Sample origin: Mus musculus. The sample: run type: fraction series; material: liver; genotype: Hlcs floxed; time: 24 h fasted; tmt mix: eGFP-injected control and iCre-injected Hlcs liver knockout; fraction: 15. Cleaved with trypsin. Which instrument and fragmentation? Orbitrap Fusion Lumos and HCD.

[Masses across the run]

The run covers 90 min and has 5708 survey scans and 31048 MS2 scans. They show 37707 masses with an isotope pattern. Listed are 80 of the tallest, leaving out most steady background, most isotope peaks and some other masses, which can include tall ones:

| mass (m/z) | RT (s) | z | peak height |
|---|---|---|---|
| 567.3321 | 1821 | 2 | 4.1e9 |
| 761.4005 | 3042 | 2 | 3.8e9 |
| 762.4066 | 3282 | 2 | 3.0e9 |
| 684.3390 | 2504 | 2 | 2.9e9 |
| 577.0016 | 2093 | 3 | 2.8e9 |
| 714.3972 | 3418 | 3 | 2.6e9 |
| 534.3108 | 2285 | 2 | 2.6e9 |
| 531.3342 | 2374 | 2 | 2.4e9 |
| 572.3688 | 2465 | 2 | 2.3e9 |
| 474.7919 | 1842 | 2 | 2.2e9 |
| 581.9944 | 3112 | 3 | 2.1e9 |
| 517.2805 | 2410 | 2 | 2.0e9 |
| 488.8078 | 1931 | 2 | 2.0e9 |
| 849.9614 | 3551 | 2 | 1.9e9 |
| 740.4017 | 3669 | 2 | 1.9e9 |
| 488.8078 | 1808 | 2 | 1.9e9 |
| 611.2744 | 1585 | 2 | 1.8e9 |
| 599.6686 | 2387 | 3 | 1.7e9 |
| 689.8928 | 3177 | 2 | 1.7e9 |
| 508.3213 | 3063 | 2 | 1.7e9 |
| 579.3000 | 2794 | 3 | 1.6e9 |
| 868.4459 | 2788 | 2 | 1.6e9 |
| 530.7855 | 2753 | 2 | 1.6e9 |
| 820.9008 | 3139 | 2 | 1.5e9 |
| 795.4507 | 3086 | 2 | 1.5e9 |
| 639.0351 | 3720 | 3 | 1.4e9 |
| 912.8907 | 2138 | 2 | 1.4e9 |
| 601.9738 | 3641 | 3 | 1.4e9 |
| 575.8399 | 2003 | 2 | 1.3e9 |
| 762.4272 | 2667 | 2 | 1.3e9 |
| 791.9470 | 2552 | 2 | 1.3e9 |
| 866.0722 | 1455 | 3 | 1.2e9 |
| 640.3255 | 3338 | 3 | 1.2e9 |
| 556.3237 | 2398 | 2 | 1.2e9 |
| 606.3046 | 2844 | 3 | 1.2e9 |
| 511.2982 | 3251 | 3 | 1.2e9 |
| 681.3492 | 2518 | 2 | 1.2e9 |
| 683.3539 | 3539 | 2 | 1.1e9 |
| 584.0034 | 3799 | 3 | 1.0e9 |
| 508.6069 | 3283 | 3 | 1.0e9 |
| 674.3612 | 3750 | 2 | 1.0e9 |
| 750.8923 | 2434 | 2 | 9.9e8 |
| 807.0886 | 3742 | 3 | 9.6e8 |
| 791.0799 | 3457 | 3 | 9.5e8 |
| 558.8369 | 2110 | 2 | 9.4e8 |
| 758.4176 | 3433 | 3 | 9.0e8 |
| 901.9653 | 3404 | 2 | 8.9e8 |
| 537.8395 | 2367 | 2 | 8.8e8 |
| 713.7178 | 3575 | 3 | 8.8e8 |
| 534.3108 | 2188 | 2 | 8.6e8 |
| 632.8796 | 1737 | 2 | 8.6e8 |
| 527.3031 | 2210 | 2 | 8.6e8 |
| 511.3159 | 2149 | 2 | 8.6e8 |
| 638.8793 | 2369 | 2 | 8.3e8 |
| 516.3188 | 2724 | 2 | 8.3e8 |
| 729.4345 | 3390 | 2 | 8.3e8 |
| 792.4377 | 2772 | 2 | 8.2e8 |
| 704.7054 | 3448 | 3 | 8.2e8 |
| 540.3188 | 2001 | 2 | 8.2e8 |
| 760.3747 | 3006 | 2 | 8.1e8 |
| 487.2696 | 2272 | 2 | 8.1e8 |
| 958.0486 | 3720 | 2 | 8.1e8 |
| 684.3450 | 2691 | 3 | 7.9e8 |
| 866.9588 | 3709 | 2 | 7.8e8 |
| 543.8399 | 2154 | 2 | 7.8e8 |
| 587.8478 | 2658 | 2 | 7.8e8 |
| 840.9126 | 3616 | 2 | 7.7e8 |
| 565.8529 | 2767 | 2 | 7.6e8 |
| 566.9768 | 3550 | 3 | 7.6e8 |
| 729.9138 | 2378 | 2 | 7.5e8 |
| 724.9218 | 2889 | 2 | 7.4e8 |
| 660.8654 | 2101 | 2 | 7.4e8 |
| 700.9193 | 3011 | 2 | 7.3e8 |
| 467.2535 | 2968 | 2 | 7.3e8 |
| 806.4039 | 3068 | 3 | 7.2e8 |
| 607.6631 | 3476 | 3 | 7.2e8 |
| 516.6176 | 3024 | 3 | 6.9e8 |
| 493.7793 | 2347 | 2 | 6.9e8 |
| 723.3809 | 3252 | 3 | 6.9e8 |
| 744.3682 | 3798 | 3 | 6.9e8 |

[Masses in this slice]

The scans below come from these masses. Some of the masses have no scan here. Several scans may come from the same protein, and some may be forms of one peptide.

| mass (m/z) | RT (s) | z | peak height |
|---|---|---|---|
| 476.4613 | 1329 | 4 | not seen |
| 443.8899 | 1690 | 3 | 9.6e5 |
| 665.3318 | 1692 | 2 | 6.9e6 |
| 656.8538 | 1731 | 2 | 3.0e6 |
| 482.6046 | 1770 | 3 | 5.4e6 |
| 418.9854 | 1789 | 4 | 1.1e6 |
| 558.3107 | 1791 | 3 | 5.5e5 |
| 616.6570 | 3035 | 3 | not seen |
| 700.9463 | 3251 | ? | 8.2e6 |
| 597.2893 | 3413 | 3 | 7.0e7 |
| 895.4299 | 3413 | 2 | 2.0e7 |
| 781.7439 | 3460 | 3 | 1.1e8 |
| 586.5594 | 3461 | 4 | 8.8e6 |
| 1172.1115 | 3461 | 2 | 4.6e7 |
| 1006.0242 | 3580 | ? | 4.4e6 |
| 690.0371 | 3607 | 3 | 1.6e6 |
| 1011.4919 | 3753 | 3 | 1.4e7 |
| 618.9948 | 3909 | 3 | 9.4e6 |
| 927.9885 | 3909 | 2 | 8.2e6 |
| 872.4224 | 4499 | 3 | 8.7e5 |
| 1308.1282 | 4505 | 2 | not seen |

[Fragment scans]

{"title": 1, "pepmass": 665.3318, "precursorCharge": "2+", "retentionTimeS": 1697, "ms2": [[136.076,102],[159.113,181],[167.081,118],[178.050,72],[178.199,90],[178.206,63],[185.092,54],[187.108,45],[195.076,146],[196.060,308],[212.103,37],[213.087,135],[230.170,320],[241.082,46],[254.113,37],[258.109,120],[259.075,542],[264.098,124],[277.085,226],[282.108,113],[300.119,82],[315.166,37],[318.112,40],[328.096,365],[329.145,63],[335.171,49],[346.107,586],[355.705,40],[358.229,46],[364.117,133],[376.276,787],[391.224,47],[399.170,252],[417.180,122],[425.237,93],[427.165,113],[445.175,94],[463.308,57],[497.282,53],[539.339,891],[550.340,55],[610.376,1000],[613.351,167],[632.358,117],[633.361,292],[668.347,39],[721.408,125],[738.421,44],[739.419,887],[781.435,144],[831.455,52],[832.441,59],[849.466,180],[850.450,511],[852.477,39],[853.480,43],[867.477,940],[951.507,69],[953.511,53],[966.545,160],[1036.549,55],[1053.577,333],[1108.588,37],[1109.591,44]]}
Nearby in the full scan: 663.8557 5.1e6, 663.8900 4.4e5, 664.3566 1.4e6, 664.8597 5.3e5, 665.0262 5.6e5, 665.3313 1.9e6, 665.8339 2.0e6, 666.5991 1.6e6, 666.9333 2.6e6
Sequence: EM[Oxidation]SVQEAYK[TMT6plex]
Certainty: 99%
Competing matches: none in contention
Identified fragments:
136.076 immonium Y
159.113 internal-SV-CO
187.108 internal-SV
213.087 b2-CH4SO
230.170 intact tag
258.109 internal-QE
259.075 b2-H2O
277.085 b2
300.119 b3-CH4SO
315.166 internal-SVQ
329.145 internal-QEA
346.107 b3-H2O
364.117 b3
376.276 y1
425.237 y5-H2O++
445.175 b4-H2O
539.339 y2
610.376 y3
721.408 y4-H2O
739.419 y4
849.466 y5-H2O
850.450 y5-NH3
867.477 y5
966.545 y6
1036.549 y7-NH3
1053.577 y7

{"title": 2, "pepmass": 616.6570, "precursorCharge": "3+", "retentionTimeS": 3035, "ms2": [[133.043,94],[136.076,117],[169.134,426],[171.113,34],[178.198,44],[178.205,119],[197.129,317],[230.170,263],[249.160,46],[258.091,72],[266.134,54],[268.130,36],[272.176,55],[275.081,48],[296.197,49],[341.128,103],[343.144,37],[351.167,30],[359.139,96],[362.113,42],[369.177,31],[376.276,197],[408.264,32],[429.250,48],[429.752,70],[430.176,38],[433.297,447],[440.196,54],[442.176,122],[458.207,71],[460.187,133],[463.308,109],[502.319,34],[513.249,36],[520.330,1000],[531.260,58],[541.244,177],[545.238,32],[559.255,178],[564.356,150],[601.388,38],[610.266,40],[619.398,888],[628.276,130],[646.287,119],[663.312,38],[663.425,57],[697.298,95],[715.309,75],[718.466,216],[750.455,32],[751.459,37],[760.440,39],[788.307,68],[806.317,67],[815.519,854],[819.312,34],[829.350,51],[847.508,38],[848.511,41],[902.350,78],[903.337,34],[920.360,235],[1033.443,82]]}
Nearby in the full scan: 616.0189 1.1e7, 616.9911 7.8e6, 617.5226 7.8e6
Sequence: TPC[Carbamidomethyl]TVSC[Carbamidomethyl]NIPVVSGK[TMT6plex]
Certainty: 99%
Competing matches: none in contention
Identified fragments:
133.043 immonium C(cam)
169.134 internal-PV-CO
171.113 a2
197.129 internal-PV
230.170 intact tag
258.091 internal-PC[Carbamidomethyl]
275.081 internal-C[Carbamidomethyl]N
296.197 internal-PVV
341.128 b3-H2O
359.139 b3
362.113 internal-SC[Carbamidomethyl]N
376.276 y1
408.264 y6++
433.297 y2
442.176 b4-H2O
458.207 internal-PC[Carbamidomethyl]TV
460.187 b4
502.319 y3-H2O
520.330 y3
531.260 a5
541.244 b5-H2O
545.238 internal-PC[Carbamidomethyl]TVS
559.255 b5
601.388 y4-H2O
619.398 y4
628.276 b6-H2O
646.287 b6
718.466 y5
788.307 b7-H2O
806.317 b7
815.519 y6
902.350 b8-H2O
903.337 b8-NH3
920.360 b8
1033.443 b9

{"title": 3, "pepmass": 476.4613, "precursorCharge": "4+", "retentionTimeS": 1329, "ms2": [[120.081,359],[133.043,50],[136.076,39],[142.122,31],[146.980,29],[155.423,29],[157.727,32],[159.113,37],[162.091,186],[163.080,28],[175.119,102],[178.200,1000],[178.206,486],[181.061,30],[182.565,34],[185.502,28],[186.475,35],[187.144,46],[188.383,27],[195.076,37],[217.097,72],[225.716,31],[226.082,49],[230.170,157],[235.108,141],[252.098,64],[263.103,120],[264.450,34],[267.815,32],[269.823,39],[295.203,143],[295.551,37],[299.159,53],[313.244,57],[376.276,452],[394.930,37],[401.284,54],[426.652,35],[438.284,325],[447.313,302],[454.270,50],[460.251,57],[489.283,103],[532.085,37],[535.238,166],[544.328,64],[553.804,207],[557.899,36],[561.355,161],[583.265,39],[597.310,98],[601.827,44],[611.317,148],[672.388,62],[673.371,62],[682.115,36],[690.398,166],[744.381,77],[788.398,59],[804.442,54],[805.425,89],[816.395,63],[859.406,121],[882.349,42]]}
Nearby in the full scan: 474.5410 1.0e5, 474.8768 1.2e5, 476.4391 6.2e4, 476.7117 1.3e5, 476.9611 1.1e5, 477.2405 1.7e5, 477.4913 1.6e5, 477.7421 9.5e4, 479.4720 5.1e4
Sequence: no peptide assigned

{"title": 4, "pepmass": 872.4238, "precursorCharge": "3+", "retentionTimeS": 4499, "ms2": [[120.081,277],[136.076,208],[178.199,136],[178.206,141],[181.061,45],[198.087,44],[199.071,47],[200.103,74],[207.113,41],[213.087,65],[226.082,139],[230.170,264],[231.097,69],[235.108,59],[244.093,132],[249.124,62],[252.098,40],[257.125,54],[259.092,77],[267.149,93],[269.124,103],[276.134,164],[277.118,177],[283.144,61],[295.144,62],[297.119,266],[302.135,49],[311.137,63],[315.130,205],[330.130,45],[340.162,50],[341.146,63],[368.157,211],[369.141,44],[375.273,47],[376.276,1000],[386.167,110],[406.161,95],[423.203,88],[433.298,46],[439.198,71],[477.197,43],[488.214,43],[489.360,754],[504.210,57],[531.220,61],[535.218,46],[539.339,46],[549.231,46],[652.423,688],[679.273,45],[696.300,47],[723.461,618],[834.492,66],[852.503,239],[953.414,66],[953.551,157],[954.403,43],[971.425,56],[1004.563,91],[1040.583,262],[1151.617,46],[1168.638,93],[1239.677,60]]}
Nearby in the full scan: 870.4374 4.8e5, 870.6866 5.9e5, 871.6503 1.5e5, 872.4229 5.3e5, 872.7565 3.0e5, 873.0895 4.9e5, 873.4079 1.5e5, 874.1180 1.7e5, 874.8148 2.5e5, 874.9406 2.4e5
Sequence: ENAAYFQFFEEAQSTEAYLK[TMT6plex]
Certainty: 99%
Competing matches: none in contention
Identified fragments:
120.081 immonium F
136.076 immonium Y
200.103 internal-AQ
207.113 internal-AY-CO
213.087 internal-TE-H2O
226.082 b2-H2O
230.170 intact tag
231.097 internal-TE
235.108 internal-AY
244.093 b2
249.124 internal-FE-CO
257.125 internal-NAA
259.092 internal-EE
267.149 internal-FF-CO
276.134 internal-FQ
277.118 internal-FE
283.144 internal-YF-CO
295.144 internal-FF
297.119 b3-H2O
302.135 internal-TEA
311.137 internal-YF
315.130 b3
330.130 internal-EEA
368.157 b4-H2O
369.141 b4-NH3
376.276 y1
386.167 b4
406.161 internal-FEE
423.203 internal-FQF
439.198 internal-YFQ
477.197 internal-FEEA
489.360 y2
531.220 b5-H2O
549.231 b5
652.423 y3
679.273 b6-NH3
696.300 b6
723.461 y4
834.492 y5-H2O
852.503 y5
953.414 b8-H2O
953.551 y6
954.403 b8-NH3
971.425 b8
1040.583 y7
1151.617 y8-NH3
1168.638 y8
1239.677 y9

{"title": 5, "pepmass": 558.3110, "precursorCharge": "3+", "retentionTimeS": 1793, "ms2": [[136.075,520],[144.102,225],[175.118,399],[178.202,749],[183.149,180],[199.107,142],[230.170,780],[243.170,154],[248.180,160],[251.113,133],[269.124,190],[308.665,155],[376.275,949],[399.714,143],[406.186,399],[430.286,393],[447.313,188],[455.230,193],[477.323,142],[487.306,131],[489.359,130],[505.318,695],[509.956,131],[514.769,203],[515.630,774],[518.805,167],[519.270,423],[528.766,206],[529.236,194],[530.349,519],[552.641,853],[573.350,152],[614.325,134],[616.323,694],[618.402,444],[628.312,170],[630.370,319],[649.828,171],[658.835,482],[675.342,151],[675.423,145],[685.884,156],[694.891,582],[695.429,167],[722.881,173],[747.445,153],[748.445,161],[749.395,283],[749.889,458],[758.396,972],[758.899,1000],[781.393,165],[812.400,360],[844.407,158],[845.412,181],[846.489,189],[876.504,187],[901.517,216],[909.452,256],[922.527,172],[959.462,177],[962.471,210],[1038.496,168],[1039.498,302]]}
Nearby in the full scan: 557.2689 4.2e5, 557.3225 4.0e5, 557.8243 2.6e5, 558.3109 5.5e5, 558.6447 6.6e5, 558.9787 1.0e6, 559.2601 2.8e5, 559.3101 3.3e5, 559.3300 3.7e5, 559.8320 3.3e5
Sequence: ERENLRQEIEK[TMT6plex]
Certainty: 99%
Competing matches: none in contention
Identified fragments:
230.170 intact tag
269.124 b2-NH3
376.275 y1
399.714 b6++
455.230 b7-NH3++
487.306 y2-H2O
505.318 y2
529.236 b4
618.402 y3
747.445 y4
781.393 b6-NH3
909.452 b7-NH3
1038.496 b8-NH3

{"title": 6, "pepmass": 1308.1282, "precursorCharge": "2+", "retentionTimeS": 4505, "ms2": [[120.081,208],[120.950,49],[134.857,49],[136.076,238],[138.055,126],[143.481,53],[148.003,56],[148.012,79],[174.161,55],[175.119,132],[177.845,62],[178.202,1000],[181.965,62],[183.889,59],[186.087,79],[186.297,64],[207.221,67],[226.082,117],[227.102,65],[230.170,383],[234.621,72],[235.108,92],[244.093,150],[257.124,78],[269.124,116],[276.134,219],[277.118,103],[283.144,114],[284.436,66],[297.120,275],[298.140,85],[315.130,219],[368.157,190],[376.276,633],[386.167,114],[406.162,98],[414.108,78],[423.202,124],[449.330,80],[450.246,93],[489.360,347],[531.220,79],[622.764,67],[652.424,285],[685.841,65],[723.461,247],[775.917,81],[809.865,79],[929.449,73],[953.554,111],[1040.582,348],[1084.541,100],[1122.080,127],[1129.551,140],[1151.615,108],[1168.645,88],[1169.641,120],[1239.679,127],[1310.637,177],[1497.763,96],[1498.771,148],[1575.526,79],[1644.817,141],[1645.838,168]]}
Same neutral mass as scan 4, at another charge and at about the same time. Recurring here: that scan's y1, y2, y3, y4, y6, y7, y8 and y9.
Sequence: ENAAYFQFFEEAQSTEAYLK[TMT6plex]
Certainty: 99%
Competing matches: none in contention
Identified fragments:
120.081 immonium F
136.076 immonium Y
186.087 internal-NA
226.082 b2-H2O
230.170 intact tag
235.108 internal-AY
244.093 b2
257.124 internal-NAA
276.134 internal-FQ
277.118 internal-FE
297.120 b3-H2O
315.130 b3
368.157 b4-H2O
376.276 y1
386.167 b4
406.162 internal-FEE
423.202 internal-FQF
489.360 y2
531.220 b5-H2O
652.424 y3
723.461 y4
953.554 y6
1040.582 y7
1151.615 y8-NH3
1168.645 y8
1169.641 y8 M+1
1239.679 y9
1497.763 y11
1498.771 y11 M+1

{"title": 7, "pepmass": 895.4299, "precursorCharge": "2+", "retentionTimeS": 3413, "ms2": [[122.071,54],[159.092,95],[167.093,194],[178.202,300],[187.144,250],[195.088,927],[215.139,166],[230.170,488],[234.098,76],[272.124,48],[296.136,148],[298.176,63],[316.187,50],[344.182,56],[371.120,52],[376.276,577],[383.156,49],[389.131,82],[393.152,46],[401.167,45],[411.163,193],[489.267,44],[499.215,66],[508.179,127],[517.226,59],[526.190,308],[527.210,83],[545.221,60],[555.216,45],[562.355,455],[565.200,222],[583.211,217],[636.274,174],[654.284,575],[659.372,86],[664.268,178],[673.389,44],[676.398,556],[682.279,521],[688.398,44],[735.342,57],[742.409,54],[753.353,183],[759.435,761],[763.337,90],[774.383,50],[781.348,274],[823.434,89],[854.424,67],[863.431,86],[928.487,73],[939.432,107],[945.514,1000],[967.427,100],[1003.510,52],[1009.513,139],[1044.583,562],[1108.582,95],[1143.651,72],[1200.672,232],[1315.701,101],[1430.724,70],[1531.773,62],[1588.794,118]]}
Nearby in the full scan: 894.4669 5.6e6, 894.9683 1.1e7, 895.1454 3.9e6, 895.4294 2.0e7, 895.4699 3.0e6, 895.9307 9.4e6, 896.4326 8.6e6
Sequence: HGTDDGVVWM[Oxidation]NWK[TMT6plex]
Certainty: 99%
Competing matches: none in contention
Identified fragments:
159.092 immonium W
167.093 a2
195.088 b2
230.170 intact tag
272.124 internal-DGV
296.136 b3
376.276 y1
389.131 internal-GTDD
393.152 b4-H2O
411.163 b4
508.179 b5-H2O
526.190 b5
555.216 a6
562.355 y2
565.200 b6-H2O
583.211 b6
654.284 a7
659.372 y3-NH3
664.268 b7-H2O
676.398 y3
682.279 b7
753.353 a8
759.435 y4-CH4SO
763.337 b8-H2O
781.348 b8
823.434 y4
863.431 parent-CH4SO++
939.432 a9
945.514 y5-CH4SO
967.427 b9
1009.513 y5
1044.583 y6-CH4SO
1108.582 y6
1143.651 y7-CH4SO
1200.672 y8-CH4SO
1315.701 y9-CH4SO
1430.724 y10-CH4SO
1531.773 y11-CH4SO
1588.794 y12-CH4SO

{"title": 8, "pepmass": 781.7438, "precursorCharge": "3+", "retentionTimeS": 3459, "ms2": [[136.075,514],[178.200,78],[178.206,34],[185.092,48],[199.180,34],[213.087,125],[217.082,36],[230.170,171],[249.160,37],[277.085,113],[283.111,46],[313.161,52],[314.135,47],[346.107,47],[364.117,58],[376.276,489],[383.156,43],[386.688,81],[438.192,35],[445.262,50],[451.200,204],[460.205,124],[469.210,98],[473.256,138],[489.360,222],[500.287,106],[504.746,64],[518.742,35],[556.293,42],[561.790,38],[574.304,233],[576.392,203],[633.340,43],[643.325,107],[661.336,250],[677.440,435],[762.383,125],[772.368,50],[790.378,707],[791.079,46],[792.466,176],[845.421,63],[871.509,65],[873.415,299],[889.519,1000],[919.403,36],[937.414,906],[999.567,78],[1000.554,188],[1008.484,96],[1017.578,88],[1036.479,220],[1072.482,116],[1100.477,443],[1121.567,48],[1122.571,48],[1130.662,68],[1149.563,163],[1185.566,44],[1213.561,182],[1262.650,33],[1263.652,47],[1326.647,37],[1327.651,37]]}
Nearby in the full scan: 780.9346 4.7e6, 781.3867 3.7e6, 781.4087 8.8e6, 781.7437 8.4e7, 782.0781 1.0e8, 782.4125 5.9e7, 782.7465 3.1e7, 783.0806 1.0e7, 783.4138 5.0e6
Sequence: [TMT6plex]-GGETSEM[Oxidation]YLIQPDTSIK[TMT6plex]
Certainty: 99%
Competing matches: none in contention
Identified fragments:
136.075 immonium Y
185.092 internal-PD-CO
213.087 internal-PD
217.082 internal-SE
230.170 intact tag
277.085 internal-EM[Oxidation]
314.135 internal-PDT
346.107 internal-SEM[Oxidation]-H2O
364.117 internal-SEM[Oxidation]
376.276 y1
445.262 y6++
473.256 b3
489.360 y2
500.287 y7-H2O++
556.293 b4-H2O
574.304 b4
576.392 y3
633.340 a5
643.325 b5-H2O
661.336 b5
677.440 y4
762.383 a6
772.368 b6-H2O
790.378 b6
792.466 y5
871.509 y6-H2O
873.415 b7-CH4SO
889.519 y6
919.403 b7-H2O
937.414 b7
999.567 y7-H2O
1000.554 y7-NH3
1017.578 y7
1036.479 b8-CH4SO
1072.482 a8
1100.477 b8
1130.662 y8
1149.563 b9-CH4SO
1185.566 a9
1213.561 b9
1262.650 b10-CH4SO
1263.652 b10-CH4SO M+1
1326.647 b10
1327.651 b10 M+1

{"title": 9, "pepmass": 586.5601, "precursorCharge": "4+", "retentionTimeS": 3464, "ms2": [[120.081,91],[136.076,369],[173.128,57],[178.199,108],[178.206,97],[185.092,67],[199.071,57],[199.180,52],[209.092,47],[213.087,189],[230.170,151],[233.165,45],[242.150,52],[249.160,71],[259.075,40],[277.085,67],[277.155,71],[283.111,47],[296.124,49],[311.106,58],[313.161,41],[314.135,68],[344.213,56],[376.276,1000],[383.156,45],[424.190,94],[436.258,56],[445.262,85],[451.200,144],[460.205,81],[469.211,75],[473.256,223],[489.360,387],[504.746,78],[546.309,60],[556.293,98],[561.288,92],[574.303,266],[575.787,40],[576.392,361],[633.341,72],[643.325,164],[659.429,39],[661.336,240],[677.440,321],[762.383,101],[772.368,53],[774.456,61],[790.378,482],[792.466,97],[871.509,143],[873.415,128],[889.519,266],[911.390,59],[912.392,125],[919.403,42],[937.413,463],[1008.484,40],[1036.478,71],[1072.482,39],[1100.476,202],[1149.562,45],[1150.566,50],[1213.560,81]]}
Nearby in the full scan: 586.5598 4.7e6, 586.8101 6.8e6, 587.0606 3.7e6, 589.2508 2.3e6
The same neutral mass as scan 8, in a different charge state and at about the same time. Recurring here: that scan's b9, y1, y2, y3, y4, y5, y6 and y6++.
Sequence: [TMT6plex]-GGETSEM[Oxidation]YLIQPDTSIK[TMT6plex]
Certainty: 99%
Competing matches: none in contention
Identified fragments:
136.076 immonium Y
185.092 internal-PD-CO
213.087 internal-PD
230.170 intact tag
242.150 internal-IQ
249.160 internal-YL-CO
259.075 internal-EM[Oxidation]-H2O
277.085 internal-EM[Oxidation]
277.155 internal-YL
283.111 internal-M[Oxidation]Y-CO
296.124 internal-PDT-H2O
311.106 internal-M[Oxidation]Y
314.135 internal-PDT
344.213 b2
376.276 y1
424.190 internal-M[Oxidation]YL
436.258 y6-H2O++
445.262 y6++
473.256 b3
489.360 y2
546.309 a4
556.293 b4-H2O
574.303 b4
576.392 y3
633.341 a5
643.325 b5-H2O
659.429 y4-H2O
661.336 b5
677.440 y4
762.383 a6
772.368 b6-H2O
774.456 y5-H2O
790.378 b6
792.466 y5
871.509 y6-H2O
873.415 b7-CH4SO
889.519 y6
919.403 b7-H2O
937.413 b7
1036.478 b8-CH4SO
1072.482 a8
1100.476 b8
1149.562 b9-CH4SO
1150.566 b9-CH4SO M+1
1213.560 b9

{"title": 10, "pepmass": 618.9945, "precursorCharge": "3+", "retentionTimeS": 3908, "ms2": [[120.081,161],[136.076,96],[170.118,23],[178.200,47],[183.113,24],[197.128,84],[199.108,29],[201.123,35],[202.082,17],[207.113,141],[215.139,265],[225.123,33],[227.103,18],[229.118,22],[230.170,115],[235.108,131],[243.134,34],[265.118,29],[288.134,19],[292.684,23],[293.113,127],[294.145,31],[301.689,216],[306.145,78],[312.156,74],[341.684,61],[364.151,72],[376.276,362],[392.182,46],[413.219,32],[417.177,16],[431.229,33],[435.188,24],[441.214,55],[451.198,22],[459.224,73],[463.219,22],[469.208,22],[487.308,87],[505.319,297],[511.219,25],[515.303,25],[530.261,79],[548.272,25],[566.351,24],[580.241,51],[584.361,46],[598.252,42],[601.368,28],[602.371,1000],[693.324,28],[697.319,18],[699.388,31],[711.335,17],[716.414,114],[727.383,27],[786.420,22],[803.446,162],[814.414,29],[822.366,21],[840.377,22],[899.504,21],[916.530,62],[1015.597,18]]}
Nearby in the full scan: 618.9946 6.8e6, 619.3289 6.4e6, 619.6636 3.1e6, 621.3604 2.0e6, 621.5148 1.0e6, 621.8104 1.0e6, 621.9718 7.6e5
Sequence: EISFAYEVLSNPEK[TMT6plex]
Certainty: 99%
Competing matches: none in contention
Identified fragments:
120.081 immonium F
136.076 immonium Y
183.113 internal-IS-H2O
199.108 internal-PE-CO
201.123 internal-IS
202.082 internal-SN
207.113 internal-SF-CO
215.139 a2
225.123 b2-H2O
227.103 internal-PE
229.118 internal-EV
230.170 intact tag
235.108 internal-SF
243.134 b2
265.118 internal-YE-CO
288.134 internal-SFA-H2O
292.684 y3-H2O++
293.113 internal-YE
301.689 y3++
306.145 internal-SFA
312.156 b3-H2O
364.151 internal-AYE
376.276 y1
392.182 internal-YEV
459.224 b4-H2O
463.219 internal-AYEV
469.208 internal-SFAY
487.308 y2-H2O
505.319 y2
511.219 internal-FAYE
530.261 b5-H2O
548.272 b5
584.361 y3-H2O
602.371 y3
693.324 b6-H2O
699.388 y4-NH3
711.335 b6
716.414 y4
786.420 y5-NH3
803.446 y5
822.366 b7-H2O
840.377 b7
899.504 y6-NH3
916.530 y6
1015.597 y7

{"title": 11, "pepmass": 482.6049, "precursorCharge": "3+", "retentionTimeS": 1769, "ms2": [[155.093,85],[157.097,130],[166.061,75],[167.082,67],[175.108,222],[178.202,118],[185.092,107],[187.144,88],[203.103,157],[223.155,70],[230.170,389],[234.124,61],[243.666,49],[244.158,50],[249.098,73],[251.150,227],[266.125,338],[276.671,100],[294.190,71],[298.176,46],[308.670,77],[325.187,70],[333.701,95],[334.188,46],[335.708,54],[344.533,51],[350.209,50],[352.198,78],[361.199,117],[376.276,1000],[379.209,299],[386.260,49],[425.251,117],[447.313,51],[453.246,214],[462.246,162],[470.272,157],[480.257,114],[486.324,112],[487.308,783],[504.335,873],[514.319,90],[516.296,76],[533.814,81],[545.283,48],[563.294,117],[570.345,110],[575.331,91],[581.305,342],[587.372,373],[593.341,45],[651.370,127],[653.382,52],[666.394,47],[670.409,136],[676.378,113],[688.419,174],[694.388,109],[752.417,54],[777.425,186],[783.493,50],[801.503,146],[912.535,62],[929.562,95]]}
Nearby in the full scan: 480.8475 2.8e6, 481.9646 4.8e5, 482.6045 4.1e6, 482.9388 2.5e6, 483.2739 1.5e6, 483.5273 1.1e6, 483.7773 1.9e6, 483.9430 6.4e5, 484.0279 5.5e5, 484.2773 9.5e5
Sequence: TTIHQLTM[Oxidation]QK[TMT6plex]
Certainty: 99%
Competing matches: none in contention
Identified fragments:
175.108 a2
185.092 b2-H2O
203.103 b2
223.155 internal-IH-CO
230.170 intact tag
244.158 y2-NH3++
251.150 internal-IH
266.125 internal-HQ
298.176 b3-H2O
334.188 internal-TIH-H2O
352.198 internal-TIH
376.276 y1
379.209 internal-IHQ
425.251 a4
453.246 b4
480.257 internal-TIHQ
486.324 y2-H2O
487.308 y2-NH3
504.335 y2
563.294 b5-H2O
581.305 b5
587.372 y3-CH4SO
651.370 y3
666.394 a6
676.378 b6-H2O
688.419 y4-CH4SO
694.388 b6
752.417 y4
777.425 b7-H2O
801.503 y5-CH4SO
929.562 y6-CH4SO

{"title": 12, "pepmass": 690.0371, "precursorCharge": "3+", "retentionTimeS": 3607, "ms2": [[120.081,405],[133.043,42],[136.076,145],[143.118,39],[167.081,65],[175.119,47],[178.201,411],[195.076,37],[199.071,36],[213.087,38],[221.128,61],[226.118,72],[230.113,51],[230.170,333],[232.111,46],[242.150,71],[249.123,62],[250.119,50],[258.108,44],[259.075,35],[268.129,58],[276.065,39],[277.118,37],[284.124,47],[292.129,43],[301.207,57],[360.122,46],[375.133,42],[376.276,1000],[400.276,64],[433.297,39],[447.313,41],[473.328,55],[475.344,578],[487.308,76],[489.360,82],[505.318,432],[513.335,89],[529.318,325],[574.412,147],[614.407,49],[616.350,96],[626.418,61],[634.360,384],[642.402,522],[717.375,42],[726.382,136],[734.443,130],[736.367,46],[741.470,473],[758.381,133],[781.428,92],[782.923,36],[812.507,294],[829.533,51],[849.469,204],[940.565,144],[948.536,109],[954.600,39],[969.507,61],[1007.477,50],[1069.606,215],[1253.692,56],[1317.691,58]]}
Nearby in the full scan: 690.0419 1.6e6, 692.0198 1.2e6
Sequence: LQTQSTYQGIVDC[Carbamidomethyl]VVK[TMT6plex]
Certainty: 99%
Competing matches: none in contention
Identified fragments:
133.043 immonium C(cam)
136.076 immonium Y
230.170 intact tag
242.150 b2
375.133 internal-VDC[Carbamidomethyl]
376.276 y1
475.344 y2
574.412 y3
734.443 y4
849.469 y5
948.536 y6
1007.477 b9

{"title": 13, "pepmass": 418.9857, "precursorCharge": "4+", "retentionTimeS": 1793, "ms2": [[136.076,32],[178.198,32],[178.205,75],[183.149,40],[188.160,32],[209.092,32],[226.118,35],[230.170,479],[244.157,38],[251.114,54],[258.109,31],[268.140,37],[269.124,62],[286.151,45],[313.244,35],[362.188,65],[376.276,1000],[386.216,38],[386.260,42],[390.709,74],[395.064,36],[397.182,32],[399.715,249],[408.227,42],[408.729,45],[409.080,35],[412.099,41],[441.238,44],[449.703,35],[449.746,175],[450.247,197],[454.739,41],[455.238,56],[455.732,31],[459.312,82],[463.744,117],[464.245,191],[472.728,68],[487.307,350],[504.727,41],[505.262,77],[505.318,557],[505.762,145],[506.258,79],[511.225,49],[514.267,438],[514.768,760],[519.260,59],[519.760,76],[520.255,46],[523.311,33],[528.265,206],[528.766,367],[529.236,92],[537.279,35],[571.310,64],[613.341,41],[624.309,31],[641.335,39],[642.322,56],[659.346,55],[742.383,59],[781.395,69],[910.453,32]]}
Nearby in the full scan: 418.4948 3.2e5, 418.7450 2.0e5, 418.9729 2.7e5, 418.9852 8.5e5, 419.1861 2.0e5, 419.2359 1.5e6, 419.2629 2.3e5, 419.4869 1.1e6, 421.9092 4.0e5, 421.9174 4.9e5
The same neutral mass as scan 5, at another charge and at about the same time. Shared peaks include that scan's b4, b6++, y1 and y2.
Sequence: ERENLRQEIEK[TMT6plex]
Certainty: 99%
Competing matches: none in contention
Identified fragments:
230.170 intact tag
244.157 y2-H2O++
258.109 internal-QE
268.140 b2-H2O
269.124 b2-NH3
286.151 b2
376.276 y1
390.709 b6-H2O++
397.182 b3-H2O
399.715 b6++
454.739 b7-H2O++
463.744 b7++
487.307 y2-H2O
505.318 y2
511.225 b4-H2O
519.260 b8-H2O++
519.760 b8-H2O++ M+1
528.265 b8++
529.236 b4
624.309 b5-H2O
642.322 b5
781.395 b6-NH3

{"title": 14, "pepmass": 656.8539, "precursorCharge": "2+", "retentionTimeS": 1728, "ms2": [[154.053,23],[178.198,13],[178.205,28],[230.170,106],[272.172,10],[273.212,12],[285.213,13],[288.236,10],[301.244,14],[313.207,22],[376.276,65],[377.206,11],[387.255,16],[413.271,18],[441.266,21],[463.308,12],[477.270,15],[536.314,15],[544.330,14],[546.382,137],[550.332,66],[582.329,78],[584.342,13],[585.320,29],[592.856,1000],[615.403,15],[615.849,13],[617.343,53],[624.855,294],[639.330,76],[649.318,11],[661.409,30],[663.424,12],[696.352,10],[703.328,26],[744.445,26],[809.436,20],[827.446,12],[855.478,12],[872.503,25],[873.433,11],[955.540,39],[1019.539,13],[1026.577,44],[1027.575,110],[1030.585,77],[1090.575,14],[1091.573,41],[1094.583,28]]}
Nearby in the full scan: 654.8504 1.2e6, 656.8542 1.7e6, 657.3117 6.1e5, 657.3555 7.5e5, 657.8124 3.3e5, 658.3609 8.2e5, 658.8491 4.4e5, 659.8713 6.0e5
Sequence: [TMT6plex]-M[Oxidation]QM[Oxidation]DGLK[TMT6plex]
Certainty: 90%
Competing matches: none in contention
Identified fragments:
230.170 intact tag
376.276 y1
377.206 b1
441.266 b2-CH4SO
477.270 a2
546.382 y3
624.855 parent-CH4SO++
661.409 y4
703.328 b4-CH4SO
744.445 y5-CH4SO
872.503 y6-CH4SO
873.433 b6-CH4SO

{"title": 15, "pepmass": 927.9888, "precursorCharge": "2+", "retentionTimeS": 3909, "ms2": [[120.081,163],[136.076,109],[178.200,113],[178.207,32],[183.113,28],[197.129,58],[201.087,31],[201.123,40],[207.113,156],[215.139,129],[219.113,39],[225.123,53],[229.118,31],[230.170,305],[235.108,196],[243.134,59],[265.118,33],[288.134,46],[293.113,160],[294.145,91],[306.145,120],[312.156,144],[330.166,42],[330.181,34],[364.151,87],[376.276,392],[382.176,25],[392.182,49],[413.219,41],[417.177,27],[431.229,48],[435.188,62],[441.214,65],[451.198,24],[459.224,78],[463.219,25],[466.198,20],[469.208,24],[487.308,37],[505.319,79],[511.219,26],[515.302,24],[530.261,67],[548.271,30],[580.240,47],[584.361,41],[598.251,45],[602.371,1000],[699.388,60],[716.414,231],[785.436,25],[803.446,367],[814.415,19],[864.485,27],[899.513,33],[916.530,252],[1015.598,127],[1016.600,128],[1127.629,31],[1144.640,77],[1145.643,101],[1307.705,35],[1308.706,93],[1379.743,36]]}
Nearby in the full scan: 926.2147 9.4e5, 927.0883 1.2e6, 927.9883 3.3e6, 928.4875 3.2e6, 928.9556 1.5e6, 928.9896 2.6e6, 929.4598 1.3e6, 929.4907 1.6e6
The same neutral mass as scan 10, in a different charge state and at about the same time. Shared peaks include that scan's b5, y1, y2, y3, y4, y5, y6 and y7.
Sequence: EISFAYEVLSNPEK[TMT6plex]
Certainty: 99%
Competing matches: none in contention
Identified fragments:
120.081 immonium F
136.076 immonium Y
183.113 internal-IS-H2O
201.123 internal-IS
207.113 internal-SF-CO
215.139 a2
219.113 internal-FA
225.123 b2-H2O
229.118 internal-EV
230.170 intact tag
235.108 internal-SF
243.134 b2
265.118 internal-YE-CO
288.134 internal-SFA-H2O
293.113 internal-YE
306.145 internal-SFA
312.156 b3-H2O
330.166 b3
364.151 internal-AYE
376.276 y1
382.176 internal-FAY
392.182 internal-YEV
459.224 b4-H2O
463.219 internal-AYEV
469.208 internal-SFAY
487.308 y2-H2O
505.319 y2
511.219 internal-FAYE
530.261 b5-H2O
548.271 b5
584.361 y3-H2O
602.371 y3
699.388 y4-NH3
716.414 y4
785.436 y5-H2O
803.446 y5
916.530 y6
1015.598 y7
1016.600 y7 M+1
1144.640 y8
1145.643 y8 M+1
1307.705 y9

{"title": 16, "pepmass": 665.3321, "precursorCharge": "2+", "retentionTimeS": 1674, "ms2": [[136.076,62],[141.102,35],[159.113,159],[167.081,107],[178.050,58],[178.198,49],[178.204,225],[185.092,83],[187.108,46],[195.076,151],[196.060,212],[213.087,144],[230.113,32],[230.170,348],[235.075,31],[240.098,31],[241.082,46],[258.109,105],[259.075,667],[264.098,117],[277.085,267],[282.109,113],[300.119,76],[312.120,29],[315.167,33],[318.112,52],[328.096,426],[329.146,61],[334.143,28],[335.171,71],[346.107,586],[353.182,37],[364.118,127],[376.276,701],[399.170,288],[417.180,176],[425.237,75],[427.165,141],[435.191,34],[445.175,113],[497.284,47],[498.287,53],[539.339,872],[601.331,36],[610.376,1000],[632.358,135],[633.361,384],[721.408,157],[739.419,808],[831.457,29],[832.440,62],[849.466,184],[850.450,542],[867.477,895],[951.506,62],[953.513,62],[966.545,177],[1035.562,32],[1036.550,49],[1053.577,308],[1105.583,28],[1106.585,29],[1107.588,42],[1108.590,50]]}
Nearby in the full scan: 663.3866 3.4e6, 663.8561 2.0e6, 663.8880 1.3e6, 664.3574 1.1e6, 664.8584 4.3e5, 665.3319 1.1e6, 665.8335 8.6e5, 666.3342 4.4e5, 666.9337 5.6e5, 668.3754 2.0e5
The same precursor as scan 1 and at about the same time. Recurring here: that scan's b3, y1, y2, y3, y4, y5, y6 and y7.
Sequence: EM[Oxidation]SVQEAYK[TMT6plex]
Certainty: 99%
Competing matches: none in contention
Identified fragments:
136.076 immonium Y
159.113 internal-SV-CO
187.108 internal-SV
213.087 b2-CH4SO
230.113 internal-QE-CO
230.170 intact tag
235.075 internal-M[Oxidation]S
240.098 internal-QE-H2O
258.109 internal-QE
259.075 b2-H2O
277.085 b2
300.119 b3-CH4SO
315.167 internal-SVQ
329.146 internal-QEA
334.143 internal-M[Oxidation]SV
346.107 b3-H2O
364.118 b3
376.276 y1
425.237 y5-H2O++
445.175 b4-H2O
539.339 y2
610.376 y3
721.408 y4-H2O
739.419 y4
849.466 y5-H2O
850.450 y5-NH3
867.477 y5
966.545 y6
1035.562 y7-H2O
1036.550 y7-NH3
1053.577 y7

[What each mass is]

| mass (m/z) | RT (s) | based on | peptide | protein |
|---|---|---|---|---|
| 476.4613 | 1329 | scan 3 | unlabelled | - |
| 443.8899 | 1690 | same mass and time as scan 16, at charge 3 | EM[Oxidation]SVQEAYK[TMT6plex] | Dsp |
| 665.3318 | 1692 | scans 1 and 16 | EM[Oxidation]SVQEAYK[TMT6plex] | Dsp |
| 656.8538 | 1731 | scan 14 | [TMT6plex]-M[Oxidation]QM[Oxidation]DGLK[TMT6plex] | Slc25a45 |
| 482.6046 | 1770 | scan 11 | TTIHQLTM[Oxidation]QK[TMT6plex] | Dsp |
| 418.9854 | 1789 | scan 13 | ERENLRQEIEK[TMT6plex] | Dsp |
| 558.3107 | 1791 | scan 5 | ERENLRQEIEK[TMT6plex] | Dsp |
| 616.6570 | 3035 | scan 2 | TPC[Carbamidomethyl]TVSC[Carbamidomethyl]NIPVVSGK[TMT6plex] | Fgb |
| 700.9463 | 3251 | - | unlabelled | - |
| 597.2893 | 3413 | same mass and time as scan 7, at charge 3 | HGTDDGVVWM[Oxidation]NWK[TMT6plex] | Fgb |
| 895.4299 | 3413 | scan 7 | HGTDDGVVWM[Oxidation]NWK[TMT6plex] | Fgb |
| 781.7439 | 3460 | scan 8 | [TMT6plex]-GGETSEM[Oxidation]YLIQPDTSIK[TMT6plex] | Fgb |
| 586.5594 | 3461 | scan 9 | [TMT6plex]-GGETSEM[Oxidation]YLIQPDTSIK[TMT6plex] | Fgb |
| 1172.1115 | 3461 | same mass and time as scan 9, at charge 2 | [TMT6plex]-GGETSEM[Oxidation]YLIQPDTSIK[TMT6plex] | Fgb |
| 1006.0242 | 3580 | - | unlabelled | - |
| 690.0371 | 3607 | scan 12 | LQTQSTYQGIVDC[Carbamidomethyl]VVK[TMT6plex] | Slc25a45 |
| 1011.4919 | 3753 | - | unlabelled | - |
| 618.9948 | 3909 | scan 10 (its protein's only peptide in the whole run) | EISFAYEVLSNPEK[TMT6plex] | Dnaja2 (rests on one peptide) |
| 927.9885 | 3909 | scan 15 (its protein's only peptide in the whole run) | EISFAYEVLSNPEK[TMT6plex] | Dnaja2 (rests on one peptide) |
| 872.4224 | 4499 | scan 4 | ENAAYFQFFEEAQSTEAYLK[TMT6plex] | Dsp |
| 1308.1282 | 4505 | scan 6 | ENAAYFQFFEEAQSTEAYLK[TMT6plex] | Dsp |

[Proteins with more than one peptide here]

- Scans 1, 4, 5, 6, 11, 13 and 16: 4 peptides of Desmoplakin (Dsp, E9Q557). These scans cover residues 386-405, 1387-1396, 1788-1798 and 2488-2496 of its 2883 residues.
- Scans 2, 7, 8 and 9: 3 peptides of Fibrinogen beta chain (Fgb, Q8K0E8). These scans cover residues 215-229, 238-254 and 449-461 of its 481 residues.
- Scans 12 and 14: 2 peptides of Solute carrier family 25 member 45 (Slc25a45, Q8CFJ7). These scans cover residues 30-45 and 229-235 of its 288 residues.